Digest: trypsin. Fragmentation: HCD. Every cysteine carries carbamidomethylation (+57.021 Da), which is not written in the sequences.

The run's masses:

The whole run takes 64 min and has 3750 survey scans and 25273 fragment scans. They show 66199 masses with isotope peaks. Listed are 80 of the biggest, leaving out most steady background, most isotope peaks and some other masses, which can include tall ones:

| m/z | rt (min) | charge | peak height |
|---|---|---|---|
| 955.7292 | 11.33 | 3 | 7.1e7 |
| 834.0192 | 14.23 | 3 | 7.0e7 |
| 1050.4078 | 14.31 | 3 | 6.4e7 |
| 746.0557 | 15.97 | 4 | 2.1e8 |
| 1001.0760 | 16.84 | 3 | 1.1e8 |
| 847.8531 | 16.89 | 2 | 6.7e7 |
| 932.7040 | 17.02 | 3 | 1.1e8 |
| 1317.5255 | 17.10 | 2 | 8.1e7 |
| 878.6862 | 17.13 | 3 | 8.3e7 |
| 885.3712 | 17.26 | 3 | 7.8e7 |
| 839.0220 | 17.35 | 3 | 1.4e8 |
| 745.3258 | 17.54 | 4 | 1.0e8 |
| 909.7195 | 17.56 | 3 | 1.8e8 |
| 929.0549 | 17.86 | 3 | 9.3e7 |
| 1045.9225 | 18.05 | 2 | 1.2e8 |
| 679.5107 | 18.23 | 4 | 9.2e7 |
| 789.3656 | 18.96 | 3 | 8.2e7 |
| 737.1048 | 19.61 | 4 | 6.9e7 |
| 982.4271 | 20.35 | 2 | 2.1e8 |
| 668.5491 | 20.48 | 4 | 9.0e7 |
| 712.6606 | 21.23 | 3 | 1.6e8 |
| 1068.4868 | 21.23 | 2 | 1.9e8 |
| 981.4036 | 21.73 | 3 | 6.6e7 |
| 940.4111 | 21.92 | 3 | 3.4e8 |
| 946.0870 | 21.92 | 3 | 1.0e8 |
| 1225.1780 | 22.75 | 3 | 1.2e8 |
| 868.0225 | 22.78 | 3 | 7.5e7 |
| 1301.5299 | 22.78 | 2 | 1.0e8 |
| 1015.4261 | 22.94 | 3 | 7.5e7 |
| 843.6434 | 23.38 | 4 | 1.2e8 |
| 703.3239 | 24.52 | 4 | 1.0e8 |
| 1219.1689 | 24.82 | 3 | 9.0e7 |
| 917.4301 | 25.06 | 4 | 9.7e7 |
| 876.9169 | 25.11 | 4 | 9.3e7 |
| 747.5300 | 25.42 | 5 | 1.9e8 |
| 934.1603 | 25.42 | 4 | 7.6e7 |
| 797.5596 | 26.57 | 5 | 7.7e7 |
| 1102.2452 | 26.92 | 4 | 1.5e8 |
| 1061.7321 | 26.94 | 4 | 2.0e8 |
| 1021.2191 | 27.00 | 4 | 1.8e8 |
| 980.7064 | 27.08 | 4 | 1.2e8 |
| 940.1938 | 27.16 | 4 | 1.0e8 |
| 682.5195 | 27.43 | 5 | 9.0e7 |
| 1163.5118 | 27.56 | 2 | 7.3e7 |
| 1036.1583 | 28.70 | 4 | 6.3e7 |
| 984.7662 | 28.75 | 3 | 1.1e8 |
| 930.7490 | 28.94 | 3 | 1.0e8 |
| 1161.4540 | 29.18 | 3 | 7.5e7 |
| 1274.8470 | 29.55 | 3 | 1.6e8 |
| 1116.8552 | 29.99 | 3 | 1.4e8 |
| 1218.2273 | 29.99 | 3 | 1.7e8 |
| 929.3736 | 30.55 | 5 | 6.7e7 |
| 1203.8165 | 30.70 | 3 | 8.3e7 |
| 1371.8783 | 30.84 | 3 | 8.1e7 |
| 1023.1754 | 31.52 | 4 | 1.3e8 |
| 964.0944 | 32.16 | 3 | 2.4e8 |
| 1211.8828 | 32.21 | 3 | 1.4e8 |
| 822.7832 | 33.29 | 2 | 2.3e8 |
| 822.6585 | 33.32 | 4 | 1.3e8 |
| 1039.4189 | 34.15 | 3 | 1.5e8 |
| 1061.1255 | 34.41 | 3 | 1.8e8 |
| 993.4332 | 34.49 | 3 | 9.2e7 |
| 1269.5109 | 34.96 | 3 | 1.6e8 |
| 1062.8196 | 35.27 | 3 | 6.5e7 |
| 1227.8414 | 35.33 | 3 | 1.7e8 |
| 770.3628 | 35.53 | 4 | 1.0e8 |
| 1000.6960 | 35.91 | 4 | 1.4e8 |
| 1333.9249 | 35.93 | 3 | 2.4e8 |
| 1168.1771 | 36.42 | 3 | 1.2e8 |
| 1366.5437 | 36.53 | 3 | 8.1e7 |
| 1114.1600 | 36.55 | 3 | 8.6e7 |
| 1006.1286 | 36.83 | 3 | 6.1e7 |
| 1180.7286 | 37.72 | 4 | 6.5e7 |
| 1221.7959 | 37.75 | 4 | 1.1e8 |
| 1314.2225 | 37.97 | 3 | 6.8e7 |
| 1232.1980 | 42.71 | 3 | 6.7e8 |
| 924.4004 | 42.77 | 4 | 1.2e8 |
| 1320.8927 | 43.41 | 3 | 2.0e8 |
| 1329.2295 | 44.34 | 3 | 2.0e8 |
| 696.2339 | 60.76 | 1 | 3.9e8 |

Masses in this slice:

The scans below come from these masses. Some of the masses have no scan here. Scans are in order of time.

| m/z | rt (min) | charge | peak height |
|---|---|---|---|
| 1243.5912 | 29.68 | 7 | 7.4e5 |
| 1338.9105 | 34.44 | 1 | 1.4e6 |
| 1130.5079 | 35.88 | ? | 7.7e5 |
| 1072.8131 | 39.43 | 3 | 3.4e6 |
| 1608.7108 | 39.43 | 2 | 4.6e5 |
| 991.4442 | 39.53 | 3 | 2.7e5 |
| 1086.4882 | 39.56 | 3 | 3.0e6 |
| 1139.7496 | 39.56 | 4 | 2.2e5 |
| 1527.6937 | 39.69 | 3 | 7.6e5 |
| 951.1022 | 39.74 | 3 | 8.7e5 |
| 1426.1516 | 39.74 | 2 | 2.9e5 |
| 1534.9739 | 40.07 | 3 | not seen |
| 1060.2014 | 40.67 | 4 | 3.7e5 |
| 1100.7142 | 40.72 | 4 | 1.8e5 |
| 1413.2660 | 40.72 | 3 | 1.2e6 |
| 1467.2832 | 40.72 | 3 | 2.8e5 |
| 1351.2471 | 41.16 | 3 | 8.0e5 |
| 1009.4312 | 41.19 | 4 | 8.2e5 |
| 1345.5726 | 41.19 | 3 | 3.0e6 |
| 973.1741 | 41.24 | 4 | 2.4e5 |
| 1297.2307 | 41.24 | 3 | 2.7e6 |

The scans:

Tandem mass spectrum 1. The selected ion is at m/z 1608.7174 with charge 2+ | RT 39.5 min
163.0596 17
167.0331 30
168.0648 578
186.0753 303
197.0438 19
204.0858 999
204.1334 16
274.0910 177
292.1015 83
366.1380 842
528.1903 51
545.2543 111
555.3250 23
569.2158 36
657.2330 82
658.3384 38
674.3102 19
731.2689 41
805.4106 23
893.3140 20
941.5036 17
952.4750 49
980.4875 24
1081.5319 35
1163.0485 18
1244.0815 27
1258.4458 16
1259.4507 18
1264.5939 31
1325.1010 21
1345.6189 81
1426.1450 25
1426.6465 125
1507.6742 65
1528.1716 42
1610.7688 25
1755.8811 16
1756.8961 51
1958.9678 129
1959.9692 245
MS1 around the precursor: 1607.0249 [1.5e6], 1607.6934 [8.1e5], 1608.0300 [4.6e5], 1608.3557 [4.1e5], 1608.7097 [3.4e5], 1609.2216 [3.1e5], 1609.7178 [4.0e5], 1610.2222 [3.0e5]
Assignment: YLGNATAIFFLPDEGK carrying about 1461 Da of N-glycan of unsettled composition
Probability correct: 90%
Other possibilities: -
Annotated peaks:
| m/z | ion |
|---|---|
| 168.0648 | HexNAc-2H2O oxonium |
| 186.0753 | HexNAc-H2O oxonium |
| 204.0858 | HexNAc oxonium |
| 204.1334 | y2 |
| 366.1380 | HexHexNAc oxonium |
| 528.1903 | Hex2HexNAc oxonium |
| 545.2543 | y5 |
| 658.3384 | y6 |
| 674.3102 | b7-NH3 |
| 805.4106 | y7 |
| 952.4750 | y8 |
| 1081.5319 | b10-NH3 |
| 1755.8811 | Y0 |
| 1958.9678 | Y1 |
| 1959.9692 | Y1 isotope |

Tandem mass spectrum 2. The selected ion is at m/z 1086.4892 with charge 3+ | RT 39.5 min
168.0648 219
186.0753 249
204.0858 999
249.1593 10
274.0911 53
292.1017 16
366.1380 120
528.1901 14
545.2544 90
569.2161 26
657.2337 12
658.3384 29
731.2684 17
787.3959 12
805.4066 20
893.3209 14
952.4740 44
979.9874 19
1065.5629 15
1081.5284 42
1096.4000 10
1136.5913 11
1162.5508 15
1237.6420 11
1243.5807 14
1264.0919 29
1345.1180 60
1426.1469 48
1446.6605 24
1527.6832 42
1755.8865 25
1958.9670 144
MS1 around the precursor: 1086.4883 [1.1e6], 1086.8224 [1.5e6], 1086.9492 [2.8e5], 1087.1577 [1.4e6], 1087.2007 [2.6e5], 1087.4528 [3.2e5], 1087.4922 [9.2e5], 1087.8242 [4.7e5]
Assignment: YLGNATAIFFLPDEGK with an N-glycan of about 1502 Da, composition not settled
Probability correct: 90%
Other possibilities: -
Annotated peaks:
| m/z | ion |
|---|---|
| 168.0648 | HexNAc-2H2O oxonium |
| 186.0753 | HexNAc-H2O oxonium |
| 204.0858 | HexNAc oxonium |
| 249.1593 | a2 |
| 366.1380 | HexHexNAc oxonium |
| 528.1901 | Hex2HexNAc oxonium |
| 545.2544 | y5 |
| 658.3384 | y6 |
| 787.3959 | b8-NH3 |
| 805.4066 | y7 |
| 952.4740 | y8 |
| 979.9874 | Y1 2+ |
| 1065.5629 | y9 |
| 1081.5284 | b10-NH3 |
| 1136.5913 | y10 |
| 1162.5508 | Y3 2+ |
| 1237.6420 | y11 |
| 1243.5807 | Y4 2+ |
| 1755.8865 | Y0 |
| 1958.9670 | Y1 |

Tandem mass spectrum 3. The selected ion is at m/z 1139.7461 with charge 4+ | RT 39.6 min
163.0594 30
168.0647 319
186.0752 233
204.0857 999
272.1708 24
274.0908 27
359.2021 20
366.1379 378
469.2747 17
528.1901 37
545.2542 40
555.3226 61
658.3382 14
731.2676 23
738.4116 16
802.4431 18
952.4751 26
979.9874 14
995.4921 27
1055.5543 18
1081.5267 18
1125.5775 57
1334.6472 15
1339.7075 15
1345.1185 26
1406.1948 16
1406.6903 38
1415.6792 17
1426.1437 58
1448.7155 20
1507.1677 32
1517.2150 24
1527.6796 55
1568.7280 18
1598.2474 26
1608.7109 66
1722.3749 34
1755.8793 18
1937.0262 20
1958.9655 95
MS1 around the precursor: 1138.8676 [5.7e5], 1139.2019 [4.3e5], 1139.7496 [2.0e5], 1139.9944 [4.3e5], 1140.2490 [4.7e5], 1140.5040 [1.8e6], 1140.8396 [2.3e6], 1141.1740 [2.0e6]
Assignment: YLGNATAIFFLPDEGK, glycosylated (about 2799 Da of glycan, composition uncertain), taking the precursor as the M+1 isotope peak
Probability correct: 90%
Other possibilities: -
Annotated peaks:
| m/z | ion |
|---|---|
| 168.0647 | HexNAc-2H2O oxonium |
| 186.0752 | HexNAc-H2O oxonium |
| 204.0857 | HexNAc oxonium |
| 274.0908 | NeuAc-H2O oxonium |
| 366.1379 | HexHexNAc oxonium |
| 528.1901 | Hex2HexNAc oxonium |
| 545.2542 | y5 |
| 658.3382 | y6 |
| 952.4751 | y8 |
| 979.9874 | Y1 2+ |
| 1081.5267 | b10-NH3 |
| 1406.6903 | b13-NH3 |
| 1755.8793 | Y0 |
| 1958.9655 | Y1 |

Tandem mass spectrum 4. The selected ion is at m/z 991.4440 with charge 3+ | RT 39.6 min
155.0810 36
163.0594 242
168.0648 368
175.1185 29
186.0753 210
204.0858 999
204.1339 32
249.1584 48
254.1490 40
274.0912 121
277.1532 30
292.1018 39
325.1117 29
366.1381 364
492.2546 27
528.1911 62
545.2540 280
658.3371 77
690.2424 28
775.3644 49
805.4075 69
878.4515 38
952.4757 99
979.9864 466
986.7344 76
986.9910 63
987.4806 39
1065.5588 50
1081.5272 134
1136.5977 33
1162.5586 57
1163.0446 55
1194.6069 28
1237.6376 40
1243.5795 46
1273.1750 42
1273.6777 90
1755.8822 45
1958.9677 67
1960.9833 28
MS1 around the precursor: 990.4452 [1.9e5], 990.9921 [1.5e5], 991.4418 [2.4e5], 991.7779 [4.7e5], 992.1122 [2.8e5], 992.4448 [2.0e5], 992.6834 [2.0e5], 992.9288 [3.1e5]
Assignment: YLGNATAIFFLPDEGK carrying about 1216 Da of N-glycan of unsettled composition
Probability correct: 90%
Other possibilities: -
Annotated peaks:
| m/z | ion |
|---|---|
| 168.0648 | HexNAc-2H2O oxonium |
| 186.0753 | HexNAc-H2O oxonium |
| 204.0858 | HexNAc oxonium |
| 204.1339 | y2 |
| 249.1584 | a2 |
| 277.1532 | b2 |
| 366.1381 | HexHexNAc oxonium |
| 528.1911 | Hex2HexNAc oxonium |
| 545.2540 | y5 |
| 658.3371 | y6 |
| 775.3644 | Y3 3+ |
| 805.4075 | y7 |
| 878.4515 | Y0 2+ |
| 952.4757 | y8 |
| 979.9864 | Y1 2+ |
| 1065.5588 | y9 |
| 1081.5272 | b10-NH3 |
| 1136.5977 | y10 |
| 1162.5586 | Y3 2+ |
| 1194.6069 | b11-NH3 |
| 1237.6376 | y11 |
| 1243.5795 | Y4 2+ |
| 1755.8822 | Y0 |
| 1958.9677 | Y1 |

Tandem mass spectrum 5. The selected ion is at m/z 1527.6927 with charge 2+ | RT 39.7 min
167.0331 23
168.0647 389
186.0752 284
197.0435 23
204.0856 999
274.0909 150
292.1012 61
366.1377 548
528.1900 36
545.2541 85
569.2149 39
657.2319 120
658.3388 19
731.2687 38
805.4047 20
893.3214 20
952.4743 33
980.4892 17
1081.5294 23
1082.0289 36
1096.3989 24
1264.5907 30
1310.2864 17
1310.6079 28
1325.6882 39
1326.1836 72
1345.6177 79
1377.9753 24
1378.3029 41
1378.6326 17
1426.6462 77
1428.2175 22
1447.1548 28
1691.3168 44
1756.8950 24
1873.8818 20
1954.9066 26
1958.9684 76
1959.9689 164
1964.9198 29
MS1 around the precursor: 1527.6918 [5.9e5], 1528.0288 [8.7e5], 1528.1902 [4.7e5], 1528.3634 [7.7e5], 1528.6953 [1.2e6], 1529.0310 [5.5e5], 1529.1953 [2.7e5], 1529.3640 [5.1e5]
Assignment: unassigned

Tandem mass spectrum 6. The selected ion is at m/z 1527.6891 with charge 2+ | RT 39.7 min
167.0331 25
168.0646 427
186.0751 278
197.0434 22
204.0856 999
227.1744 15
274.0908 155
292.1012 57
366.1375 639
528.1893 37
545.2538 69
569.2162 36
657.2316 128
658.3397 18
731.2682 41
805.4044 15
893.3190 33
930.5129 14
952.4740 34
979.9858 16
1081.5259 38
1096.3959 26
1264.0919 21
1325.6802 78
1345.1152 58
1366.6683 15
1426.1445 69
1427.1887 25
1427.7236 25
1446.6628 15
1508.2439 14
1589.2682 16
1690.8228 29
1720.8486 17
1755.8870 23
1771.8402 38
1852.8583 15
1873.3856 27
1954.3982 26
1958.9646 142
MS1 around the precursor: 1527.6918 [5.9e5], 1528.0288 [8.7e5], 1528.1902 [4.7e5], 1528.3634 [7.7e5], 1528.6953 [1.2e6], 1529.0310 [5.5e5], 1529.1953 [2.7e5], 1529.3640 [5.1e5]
Assignment: YLGNATAIFFLPDEGK plus an N-glycan near 1298 Da; its composition is open
Probability correct: 90%
Other possibilities: -
Annotated peaks:
| m/z | ion |
|---|---|
| 168.0646 | HexNAc-2H2O oxonium |
| 186.0751 | HexNAc-H2O oxonium |
| 204.0856 | HexNAc oxonium |
| 366.1375 | HexHexNAc oxonium |
| 528.1893 | Hex2HexNAc oxonium |
| 545.2538 | y5 |
| 658.3397 | y6 |
| 805.4044 | y7 |
| 952.4740 | y8 |
| 979.9858 | Y1 2+ |
| 1081.5259 | b10-NH3 |
| 1755.8870 | Y0 |
| 1958.9646 | Y1 |

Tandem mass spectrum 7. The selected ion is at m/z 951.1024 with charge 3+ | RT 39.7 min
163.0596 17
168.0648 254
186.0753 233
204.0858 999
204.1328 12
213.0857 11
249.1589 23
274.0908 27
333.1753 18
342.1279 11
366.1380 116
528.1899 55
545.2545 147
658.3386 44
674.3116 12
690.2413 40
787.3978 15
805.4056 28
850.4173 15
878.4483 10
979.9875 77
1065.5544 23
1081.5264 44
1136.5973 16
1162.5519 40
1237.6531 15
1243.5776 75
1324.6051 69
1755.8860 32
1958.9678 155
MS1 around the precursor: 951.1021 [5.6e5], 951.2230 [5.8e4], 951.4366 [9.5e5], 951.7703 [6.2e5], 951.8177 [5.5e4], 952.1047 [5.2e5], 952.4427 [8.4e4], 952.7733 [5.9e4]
Assignment: YLGN[+1095.3966]ATAIFFLPDEGK
Probability correct: 90%
Other possibilities: -
Annotated peaks:
| m/z | ion |
|---|---|
| 168.0648 | HexNAc-2H2O oxonium |
| 186.0753 | HexNAc-H2O oxonium |
| 204.0858 | HexNAc oxonium |
| 204.1328 | y2 |
| 213.0857 | PD internal |
| 249.1589 | a2 |
| 333.1753 | y3 |
| 342.1279 | PDE internal |
| 366.1380 | HexHexNAc oxonium |
| 528.1899 | Hex2HexNAc oxonium |
| 545.2545 | y5 |
| 658.3386 | y6 |
| 674.3116 | b7-NH3 |
| 787.3978 | b8-NH3 |
| 805.4056 | y7 |
| 878.4483 | Y0 2+ |
| 979.9875 | Y1 2+ |
| 1065.5544 | y9 |
| 1081.5264 | b10-NH3 |
| 1136.5973 | y10 |
| 1162.5519 | Y3 2+ |
| 1237.6531 | y11 |
| 1243.5776 | Y4 2+ |
| 1324.6051 | Y5 2+ |
| 1755.8860 | Y0 |
| 1958.9678 | Y1 |

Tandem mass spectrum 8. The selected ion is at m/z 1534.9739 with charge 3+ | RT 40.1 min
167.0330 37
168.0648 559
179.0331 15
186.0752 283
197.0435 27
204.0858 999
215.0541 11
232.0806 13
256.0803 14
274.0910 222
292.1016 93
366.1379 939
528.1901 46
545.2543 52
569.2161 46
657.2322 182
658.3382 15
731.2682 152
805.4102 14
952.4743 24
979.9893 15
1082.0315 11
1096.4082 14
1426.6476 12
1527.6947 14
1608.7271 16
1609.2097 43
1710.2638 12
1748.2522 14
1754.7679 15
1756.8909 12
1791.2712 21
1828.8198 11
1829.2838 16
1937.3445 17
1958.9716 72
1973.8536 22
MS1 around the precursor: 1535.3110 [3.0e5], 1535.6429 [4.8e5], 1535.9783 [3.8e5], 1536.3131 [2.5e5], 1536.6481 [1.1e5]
Assignment: unknown

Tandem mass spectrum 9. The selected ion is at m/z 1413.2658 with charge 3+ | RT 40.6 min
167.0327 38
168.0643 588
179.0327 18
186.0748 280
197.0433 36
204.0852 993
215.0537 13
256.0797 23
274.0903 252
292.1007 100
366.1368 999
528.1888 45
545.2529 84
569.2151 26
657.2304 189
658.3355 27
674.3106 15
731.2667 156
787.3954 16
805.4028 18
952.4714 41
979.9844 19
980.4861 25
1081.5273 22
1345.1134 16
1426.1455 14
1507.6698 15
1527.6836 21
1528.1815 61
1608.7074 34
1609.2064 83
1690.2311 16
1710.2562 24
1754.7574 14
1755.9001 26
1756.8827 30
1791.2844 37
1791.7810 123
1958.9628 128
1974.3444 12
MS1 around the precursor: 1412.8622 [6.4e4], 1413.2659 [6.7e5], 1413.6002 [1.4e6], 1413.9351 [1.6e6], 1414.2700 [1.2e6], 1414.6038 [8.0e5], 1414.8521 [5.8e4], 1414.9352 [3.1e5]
Assignment: YLGN[+2481.8886]ATAIFFLPDEGK
Probability correct: 90%
Other possibilities: -
Annotated peaks:
| m/z | ion |
|---|---|
| 168.0643 | HexNAc-2H2O oxonium |
| 186.0748 | HexNAc-H2O oxonium |
| 204.0852 | HexNAc oxonium |
| 274.0903 | NeuAc-H2O oxonium |
| 292.1007 | NeuAc oxonium |
| 366.1368 | HexHexNAc oxonium |
| 528.1888 | Hex2HexNAc oxonium |
| 545.2529 | y5 |
| 657.2304 | HexHexNAcNeuAc oxonium |
| 658.3355 | y6 |
| 674.3106 | b7-NH3 |
| 787.3954 | b8-NH3 |
| 805.4028 | y7 |
| 952.4714 | y8 |
| 979.9844 | Y1 2+ |
| 980.4861 | Y1 2+ isotope |
| 1081.5273 | b10-NH3 |
| 1755.9001 | Y0 |
| 1958.9628 | Y1 |

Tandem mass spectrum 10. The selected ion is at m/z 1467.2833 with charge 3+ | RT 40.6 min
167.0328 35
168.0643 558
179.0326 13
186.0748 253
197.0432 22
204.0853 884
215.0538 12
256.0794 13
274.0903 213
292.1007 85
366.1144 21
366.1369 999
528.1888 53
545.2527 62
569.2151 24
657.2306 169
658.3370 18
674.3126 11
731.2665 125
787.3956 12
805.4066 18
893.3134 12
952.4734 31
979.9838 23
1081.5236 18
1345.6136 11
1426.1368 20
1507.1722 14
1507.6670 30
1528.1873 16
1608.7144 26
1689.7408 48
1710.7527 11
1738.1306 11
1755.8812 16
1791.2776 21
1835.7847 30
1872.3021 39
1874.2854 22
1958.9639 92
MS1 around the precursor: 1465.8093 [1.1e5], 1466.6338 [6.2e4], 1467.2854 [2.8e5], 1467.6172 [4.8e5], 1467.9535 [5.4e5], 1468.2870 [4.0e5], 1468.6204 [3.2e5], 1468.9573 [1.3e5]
Assignment: YLGN[+2643.9414]ATAIFFLPDEGK
Probability correct: 90%
Other possibilities: -
Annotated peaks:
| m/z | ion |
|---|---|
| 168.0643 | HexNAc-2H2O oxonium |
| 186.0748 | HexNAc-H2O oxonium |
| 204.0853 | HexNAc oxonium |
| 274.0903 | NeuAc-H2O oxonium |
| 292.1007 | NeuAc oxonium |
| 366.1369 | HexHexNAc oxonium |
| 528.1888 | Hex2HexNAc oxonium |
| 545.2527 | y5 |
| 657.2306 | HexHexNAcNeuAc oxonium |
| 658.3370 | y6 |
| 674.3126 | b7-NH3 |
| 787.3956 | b8-NH3 |
| 805.4066 | y7 |
| 952.4734 | y8 |
| 979.9838 | Y1 2+ |
| 1081.5236 | b10-NH3 |
| 1755.8812 | Y0 |
| 1958.9639 | Y1 |

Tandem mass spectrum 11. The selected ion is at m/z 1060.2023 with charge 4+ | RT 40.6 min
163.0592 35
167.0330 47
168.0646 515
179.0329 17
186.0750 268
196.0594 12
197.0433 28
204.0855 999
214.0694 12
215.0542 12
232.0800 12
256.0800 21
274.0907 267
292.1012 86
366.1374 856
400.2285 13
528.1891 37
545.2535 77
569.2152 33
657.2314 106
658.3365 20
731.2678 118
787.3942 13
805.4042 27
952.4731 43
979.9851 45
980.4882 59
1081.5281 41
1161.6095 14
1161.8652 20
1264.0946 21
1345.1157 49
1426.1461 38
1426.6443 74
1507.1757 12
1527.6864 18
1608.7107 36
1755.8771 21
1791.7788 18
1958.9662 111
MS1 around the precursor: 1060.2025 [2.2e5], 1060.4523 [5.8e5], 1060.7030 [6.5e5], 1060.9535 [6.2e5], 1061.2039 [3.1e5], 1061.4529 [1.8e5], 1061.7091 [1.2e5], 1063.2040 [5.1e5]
Assignment: YLGN[+2481.8886]ATAIFFLPDEGK
Probability correct: 90%
Other possibilities: -
Annotated peaks:
| m/z | ion |
|---|---|
| 168.0646 | HexNAc-2H2O oxonium |
| 186.0750 | HexNAc-H2O oxonium |
| 204.0855 | HexNAc oxonium |
| 274.0907 | NeuAc-H2O oxonium |
| 292.1012 | NeuAc oxonium |
| 366.1374 | HexHexNAc oxonium |
| 528.1891 | Hex2HexNAc oxonium |
| 545.2535 | y5 |
| 657.2314 | HexHexNAcNeuAc oxonium |
| 658.3365 | y6 |
| 787.3942 | b8-NH3 |
| 805.4042 | y7 |
| 952.4731 | y8 |
| 979.9851 | Y1 2+ |
| 980.4882 | Y1 2+ isotope |
| 1081.5281 | b10-NH3 |
| 1755.8771 | Y0 |
| 1958.9662 | Y1 |

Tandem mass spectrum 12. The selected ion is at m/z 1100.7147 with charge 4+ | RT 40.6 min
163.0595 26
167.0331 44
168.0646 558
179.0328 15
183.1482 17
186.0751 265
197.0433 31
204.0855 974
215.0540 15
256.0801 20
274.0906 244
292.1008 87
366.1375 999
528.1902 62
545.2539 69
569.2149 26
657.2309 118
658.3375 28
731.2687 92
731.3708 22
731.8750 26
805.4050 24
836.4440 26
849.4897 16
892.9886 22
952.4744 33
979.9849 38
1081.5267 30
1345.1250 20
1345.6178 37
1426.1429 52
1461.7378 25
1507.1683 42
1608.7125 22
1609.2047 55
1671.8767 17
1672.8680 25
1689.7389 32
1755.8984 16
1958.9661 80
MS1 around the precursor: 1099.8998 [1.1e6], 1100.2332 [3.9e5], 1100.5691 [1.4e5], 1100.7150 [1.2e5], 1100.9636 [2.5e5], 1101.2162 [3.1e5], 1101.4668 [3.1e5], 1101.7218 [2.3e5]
Assignment: YLGN[+2643.9414]ATAIFFLPDEGK
Probability correct: 90%
Other possibilities: -
Annotated peaks:
| m/z | ion |
|---|---|
| 168.0646 | HexNAc-2H2O oxonium |
| 186.0751 | HexNAc-H2O oxonium |
| 204.0855 | HexNAc oxonium |
| 274.0906 | NeuAc-H2O oxonium |
| 292.1008 | NeuAc oxonium |
| 366.1375 | HexHexNAc oxonium |
| 528.1902 | Hex2HexNAc oxonium |
| 545.2539 | y5 |
| 657.2309 | HexHexNAcNeuAc oxonium |
| 658.3375 | y6 |
| 731.3708 | y14-H2O 2+ |
| 731.8750 | y14-NH3 2+ |
| 805.4050 | y7 |
| 952.4744 | y8 |
| 979.9849 | Y1 2+ |
| 1081.5267 | b10-NH3 |
| 1461.7378 | y14-H2O |
| 1755.8984 | Y0 |
| 1958.9661 | Y1 |

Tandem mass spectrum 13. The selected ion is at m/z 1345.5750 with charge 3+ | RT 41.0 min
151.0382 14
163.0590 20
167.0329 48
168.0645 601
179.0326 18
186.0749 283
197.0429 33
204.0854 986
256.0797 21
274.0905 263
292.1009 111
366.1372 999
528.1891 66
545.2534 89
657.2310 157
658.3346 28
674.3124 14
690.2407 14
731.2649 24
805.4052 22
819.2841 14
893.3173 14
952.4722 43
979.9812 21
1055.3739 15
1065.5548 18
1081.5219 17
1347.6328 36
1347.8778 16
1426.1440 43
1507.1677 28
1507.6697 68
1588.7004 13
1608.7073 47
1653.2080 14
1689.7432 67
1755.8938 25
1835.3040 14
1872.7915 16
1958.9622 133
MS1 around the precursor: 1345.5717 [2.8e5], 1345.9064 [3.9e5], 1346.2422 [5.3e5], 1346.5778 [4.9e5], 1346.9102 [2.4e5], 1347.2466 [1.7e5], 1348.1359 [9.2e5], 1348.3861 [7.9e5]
Assignment: YLGN[+2278.8092]ATAIFFLPDEGK
Probability correct: 90%
Other possibilities: -
Annotated peaks:
| m/z | ion |
|---|---|
| 168.0645 | HexNAc-2H2O oxonium |
| 186.0749 | HexNAc-H2O oxonium |
| 204.0854 | HexNAc oxonium |
| 274.0905 | NeuAc-H2O oxonium |
| 292.1009 | NeuAc oxonium |
| 366.1372 | HexHexNAc oxonium |
| 528.1891 | Hex2HexNAc oxonium |
| 545.2534 | y5 |
| 657.2310 | HexHexNAcNeuAc oxonium |
| 658.3346 | y6 |
| 674.3124 | b7-NH3 |
| 805.4052 | y7 |
| 952.4722 | y8 |
| 979.9812 | Y1 2+ |
| 1065.5548 | y9 |
| 1081.5219 | b10-NH3 |
| 1755.8938 | Y0 |
| 1958.9622 | Y1 |

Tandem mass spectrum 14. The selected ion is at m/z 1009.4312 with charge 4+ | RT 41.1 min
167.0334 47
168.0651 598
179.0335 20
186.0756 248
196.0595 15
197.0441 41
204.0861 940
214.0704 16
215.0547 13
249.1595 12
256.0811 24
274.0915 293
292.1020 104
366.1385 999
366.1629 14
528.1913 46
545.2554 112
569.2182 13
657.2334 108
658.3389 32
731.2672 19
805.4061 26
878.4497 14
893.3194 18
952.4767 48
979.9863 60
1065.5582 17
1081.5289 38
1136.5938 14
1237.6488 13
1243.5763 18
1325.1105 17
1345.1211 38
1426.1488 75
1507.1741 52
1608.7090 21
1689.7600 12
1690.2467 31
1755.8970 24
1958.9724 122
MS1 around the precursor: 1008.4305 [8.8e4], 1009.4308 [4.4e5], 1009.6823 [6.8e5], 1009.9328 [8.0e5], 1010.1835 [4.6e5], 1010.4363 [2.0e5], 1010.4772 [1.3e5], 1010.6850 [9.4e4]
Assignment: YLGN[+2278.8092]ATAIFFLPDEGK
Probability correct: 90%
Other possibilities: -
Annotated peaks:
| m/z | ion |
|---|---|
| 168.0651 | HexNAc-2H2O oxonium |
| 186.0756 | HexNAc-H2O oxonium |
| 204.0861 | HexNAc oxonium |
| 249.1595 | a2 |
| 274.0915 | NeuAc-H2O oxonium |
| 292.1020 | NeuAc oxonium |
| 366.1385 | HexHexNAc oxonium |
| 528.1913 | Hex2HexNAc oxonium |
| 545.2554 | y5 |
| 657.2334 | HexHexNAcNeuAc oxonium |
| 658.3389 | y6 |
| 805.4061 | y7 |
| 878.4497 | Y0 2+ |
| 952.4767 | y8 |
| 979.9863 | Y1 2+ |
| 1065.5582 | y9 |
| 1081.5289 | b10-NH3 |
| 1136.5938 | y10 |
| 1237.6488 | y11 |
| 1243.5763 | Y4 2+ |
| 1755.8970 | Y0 |
| 1958.9724 | Y1 |

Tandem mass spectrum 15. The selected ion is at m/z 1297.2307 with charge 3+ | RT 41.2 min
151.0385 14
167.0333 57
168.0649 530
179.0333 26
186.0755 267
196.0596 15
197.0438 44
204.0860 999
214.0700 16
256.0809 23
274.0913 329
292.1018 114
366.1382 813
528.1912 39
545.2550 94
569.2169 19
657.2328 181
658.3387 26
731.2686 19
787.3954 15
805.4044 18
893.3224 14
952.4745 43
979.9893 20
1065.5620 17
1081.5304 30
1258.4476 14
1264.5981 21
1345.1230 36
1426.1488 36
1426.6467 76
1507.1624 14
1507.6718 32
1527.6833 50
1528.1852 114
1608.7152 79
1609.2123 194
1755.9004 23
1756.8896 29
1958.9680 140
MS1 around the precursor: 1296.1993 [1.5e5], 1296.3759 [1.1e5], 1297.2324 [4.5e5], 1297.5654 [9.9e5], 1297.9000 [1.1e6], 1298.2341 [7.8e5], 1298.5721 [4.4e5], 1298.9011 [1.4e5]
Assignment: YLGNATAIFFLPDEGK with an N-glycan of about 2134 Da, composition not settled
Probability correct: 90%
Other possibilities: -
Annotated peaks:
| m/z | ion |
|---|---|
| 168.0649 | HexNAc-2H2O oxonium |
| 186.0755 | HexNAc-H2O oxonium |
| 204.0860 | HexNAc oxonium |
| 366.1382 | HexHexNAc oxonium |
| 528.1912 | Hex2HexNAc oxonium |
| 545.2550 | y5 |
| 658.3387 | y6 |
| 787.3954 | b8-NH3 |
| 805.4044 | y7 |
| 952.4745 | y8 |
| 979.9893 | Y1 2+ |
| 1065.5620 | y9 |
| 1081.5304 | b10-NH3 |
| 1755.9004 | Y0 |
| 1756.8896 | Y0 isotope |
| 1958.9680 | Y1 |

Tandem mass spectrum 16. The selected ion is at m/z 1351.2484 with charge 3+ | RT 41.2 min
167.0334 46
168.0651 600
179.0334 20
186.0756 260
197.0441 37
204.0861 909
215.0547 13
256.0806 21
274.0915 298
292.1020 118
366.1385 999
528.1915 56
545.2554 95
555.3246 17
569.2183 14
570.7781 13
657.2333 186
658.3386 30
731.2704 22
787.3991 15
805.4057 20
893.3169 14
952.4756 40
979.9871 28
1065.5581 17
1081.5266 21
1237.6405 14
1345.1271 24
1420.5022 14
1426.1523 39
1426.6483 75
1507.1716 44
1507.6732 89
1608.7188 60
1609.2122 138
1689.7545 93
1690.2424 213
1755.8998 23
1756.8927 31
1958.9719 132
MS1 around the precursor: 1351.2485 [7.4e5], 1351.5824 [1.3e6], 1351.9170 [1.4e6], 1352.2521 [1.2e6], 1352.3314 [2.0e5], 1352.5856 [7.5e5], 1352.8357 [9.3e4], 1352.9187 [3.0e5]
Assignment: YLGNATAIFFLPDEGK plus an N-glycan near 2296 Da; its composition is open
Probability correct: 90%
Other possibilities: -
Annotated peaks:
| m/z | ion |
|---|---|
| 168.0651 | HexNAc-2H2O oxonium |
| 186.0756 | HexNAc-H2O oxonium |
| 204.0861 | HexNAc oxonium |
| 366.1385 | HexHexNAc oxonium |
| 528.1915 | Hex2HexNAc oxonium |
| 545.2554 | y5 |
| 658.3386 | y6 |
| 787.3991 | b8-NH3 |
| 805.4057 | y7 |
| 952.4756 | y8 |
| 979.9871 | Y1 2+ |
| 1065.5581 | y9 |
| 1081.5266 | b10-NH3 |
| 1237.6405 | y11 |
| 1755.8998 | Y0 |
| 1756.8927 | Y0 isotope |
| 1958.9719 | Y1 |

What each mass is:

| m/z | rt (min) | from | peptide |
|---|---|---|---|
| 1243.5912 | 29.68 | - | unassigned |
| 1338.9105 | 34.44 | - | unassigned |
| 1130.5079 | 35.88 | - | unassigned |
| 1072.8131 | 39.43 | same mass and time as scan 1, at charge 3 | YLGNATAIFFLPDEGK, glycosylated (about 1461 Da of glycan, composition uncertain) |
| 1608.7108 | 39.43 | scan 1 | YLGNATAIFFLPDEGK plus an N-glycan near 1461 Da; its composition is open |
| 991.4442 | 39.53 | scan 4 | YLGNATAIFFLPDEGK with an N-glycan of about 1216 Da, composition not settled |
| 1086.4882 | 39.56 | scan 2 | YLGNATAIFFLPDEGK plus an N-glycan near 1502 Da; its composition is open |
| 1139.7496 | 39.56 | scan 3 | YLGNATAIFFLPDEGK, glycosylated (about 2799 Da of glycan, composition uncertain), taking the precursor as the M+1 isotope peak |
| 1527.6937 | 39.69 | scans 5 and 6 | YLGNATAIFFLPDEGK, glycosylated (about 1298 Da of glycan, composition uncertain) |
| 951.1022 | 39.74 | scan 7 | YLGN[+1095.3966]ATAIFFLPDEGK |
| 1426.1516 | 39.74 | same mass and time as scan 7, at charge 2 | YLGN[+1095.3966]ATAIFFLPDEGK |
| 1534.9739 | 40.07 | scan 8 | unassigned |
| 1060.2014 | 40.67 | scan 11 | YLGN[+2481.8886]ATAIFFLPDEGK |
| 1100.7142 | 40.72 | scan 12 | YLGN[+2643.9414]ATAIFFLPDEGK |
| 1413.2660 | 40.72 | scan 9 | YLGN[+2481.8886]ATAIFFLPDEGK |
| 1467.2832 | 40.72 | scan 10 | YLGN[+2643.9414]ATAIFFLPDEGK |
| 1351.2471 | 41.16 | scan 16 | YLGNATAIFFLPDEGK with an N-glycan of about 2296 Da, composition not settled |
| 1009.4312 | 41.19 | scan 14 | YLGN[+2278.8092]ATAIFFLPDEGK |
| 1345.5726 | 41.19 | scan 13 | YLGN[+2278.8092]ATAIFFLPDEGK |
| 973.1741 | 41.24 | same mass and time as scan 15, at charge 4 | YLGNATAIFFLPDEGK plus an N-glycan near 2134 Da; its composition is open |
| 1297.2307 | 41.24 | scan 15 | YLGNATAIFFLPDEGK with an N-glycan of about 2134 Da, composition not settled |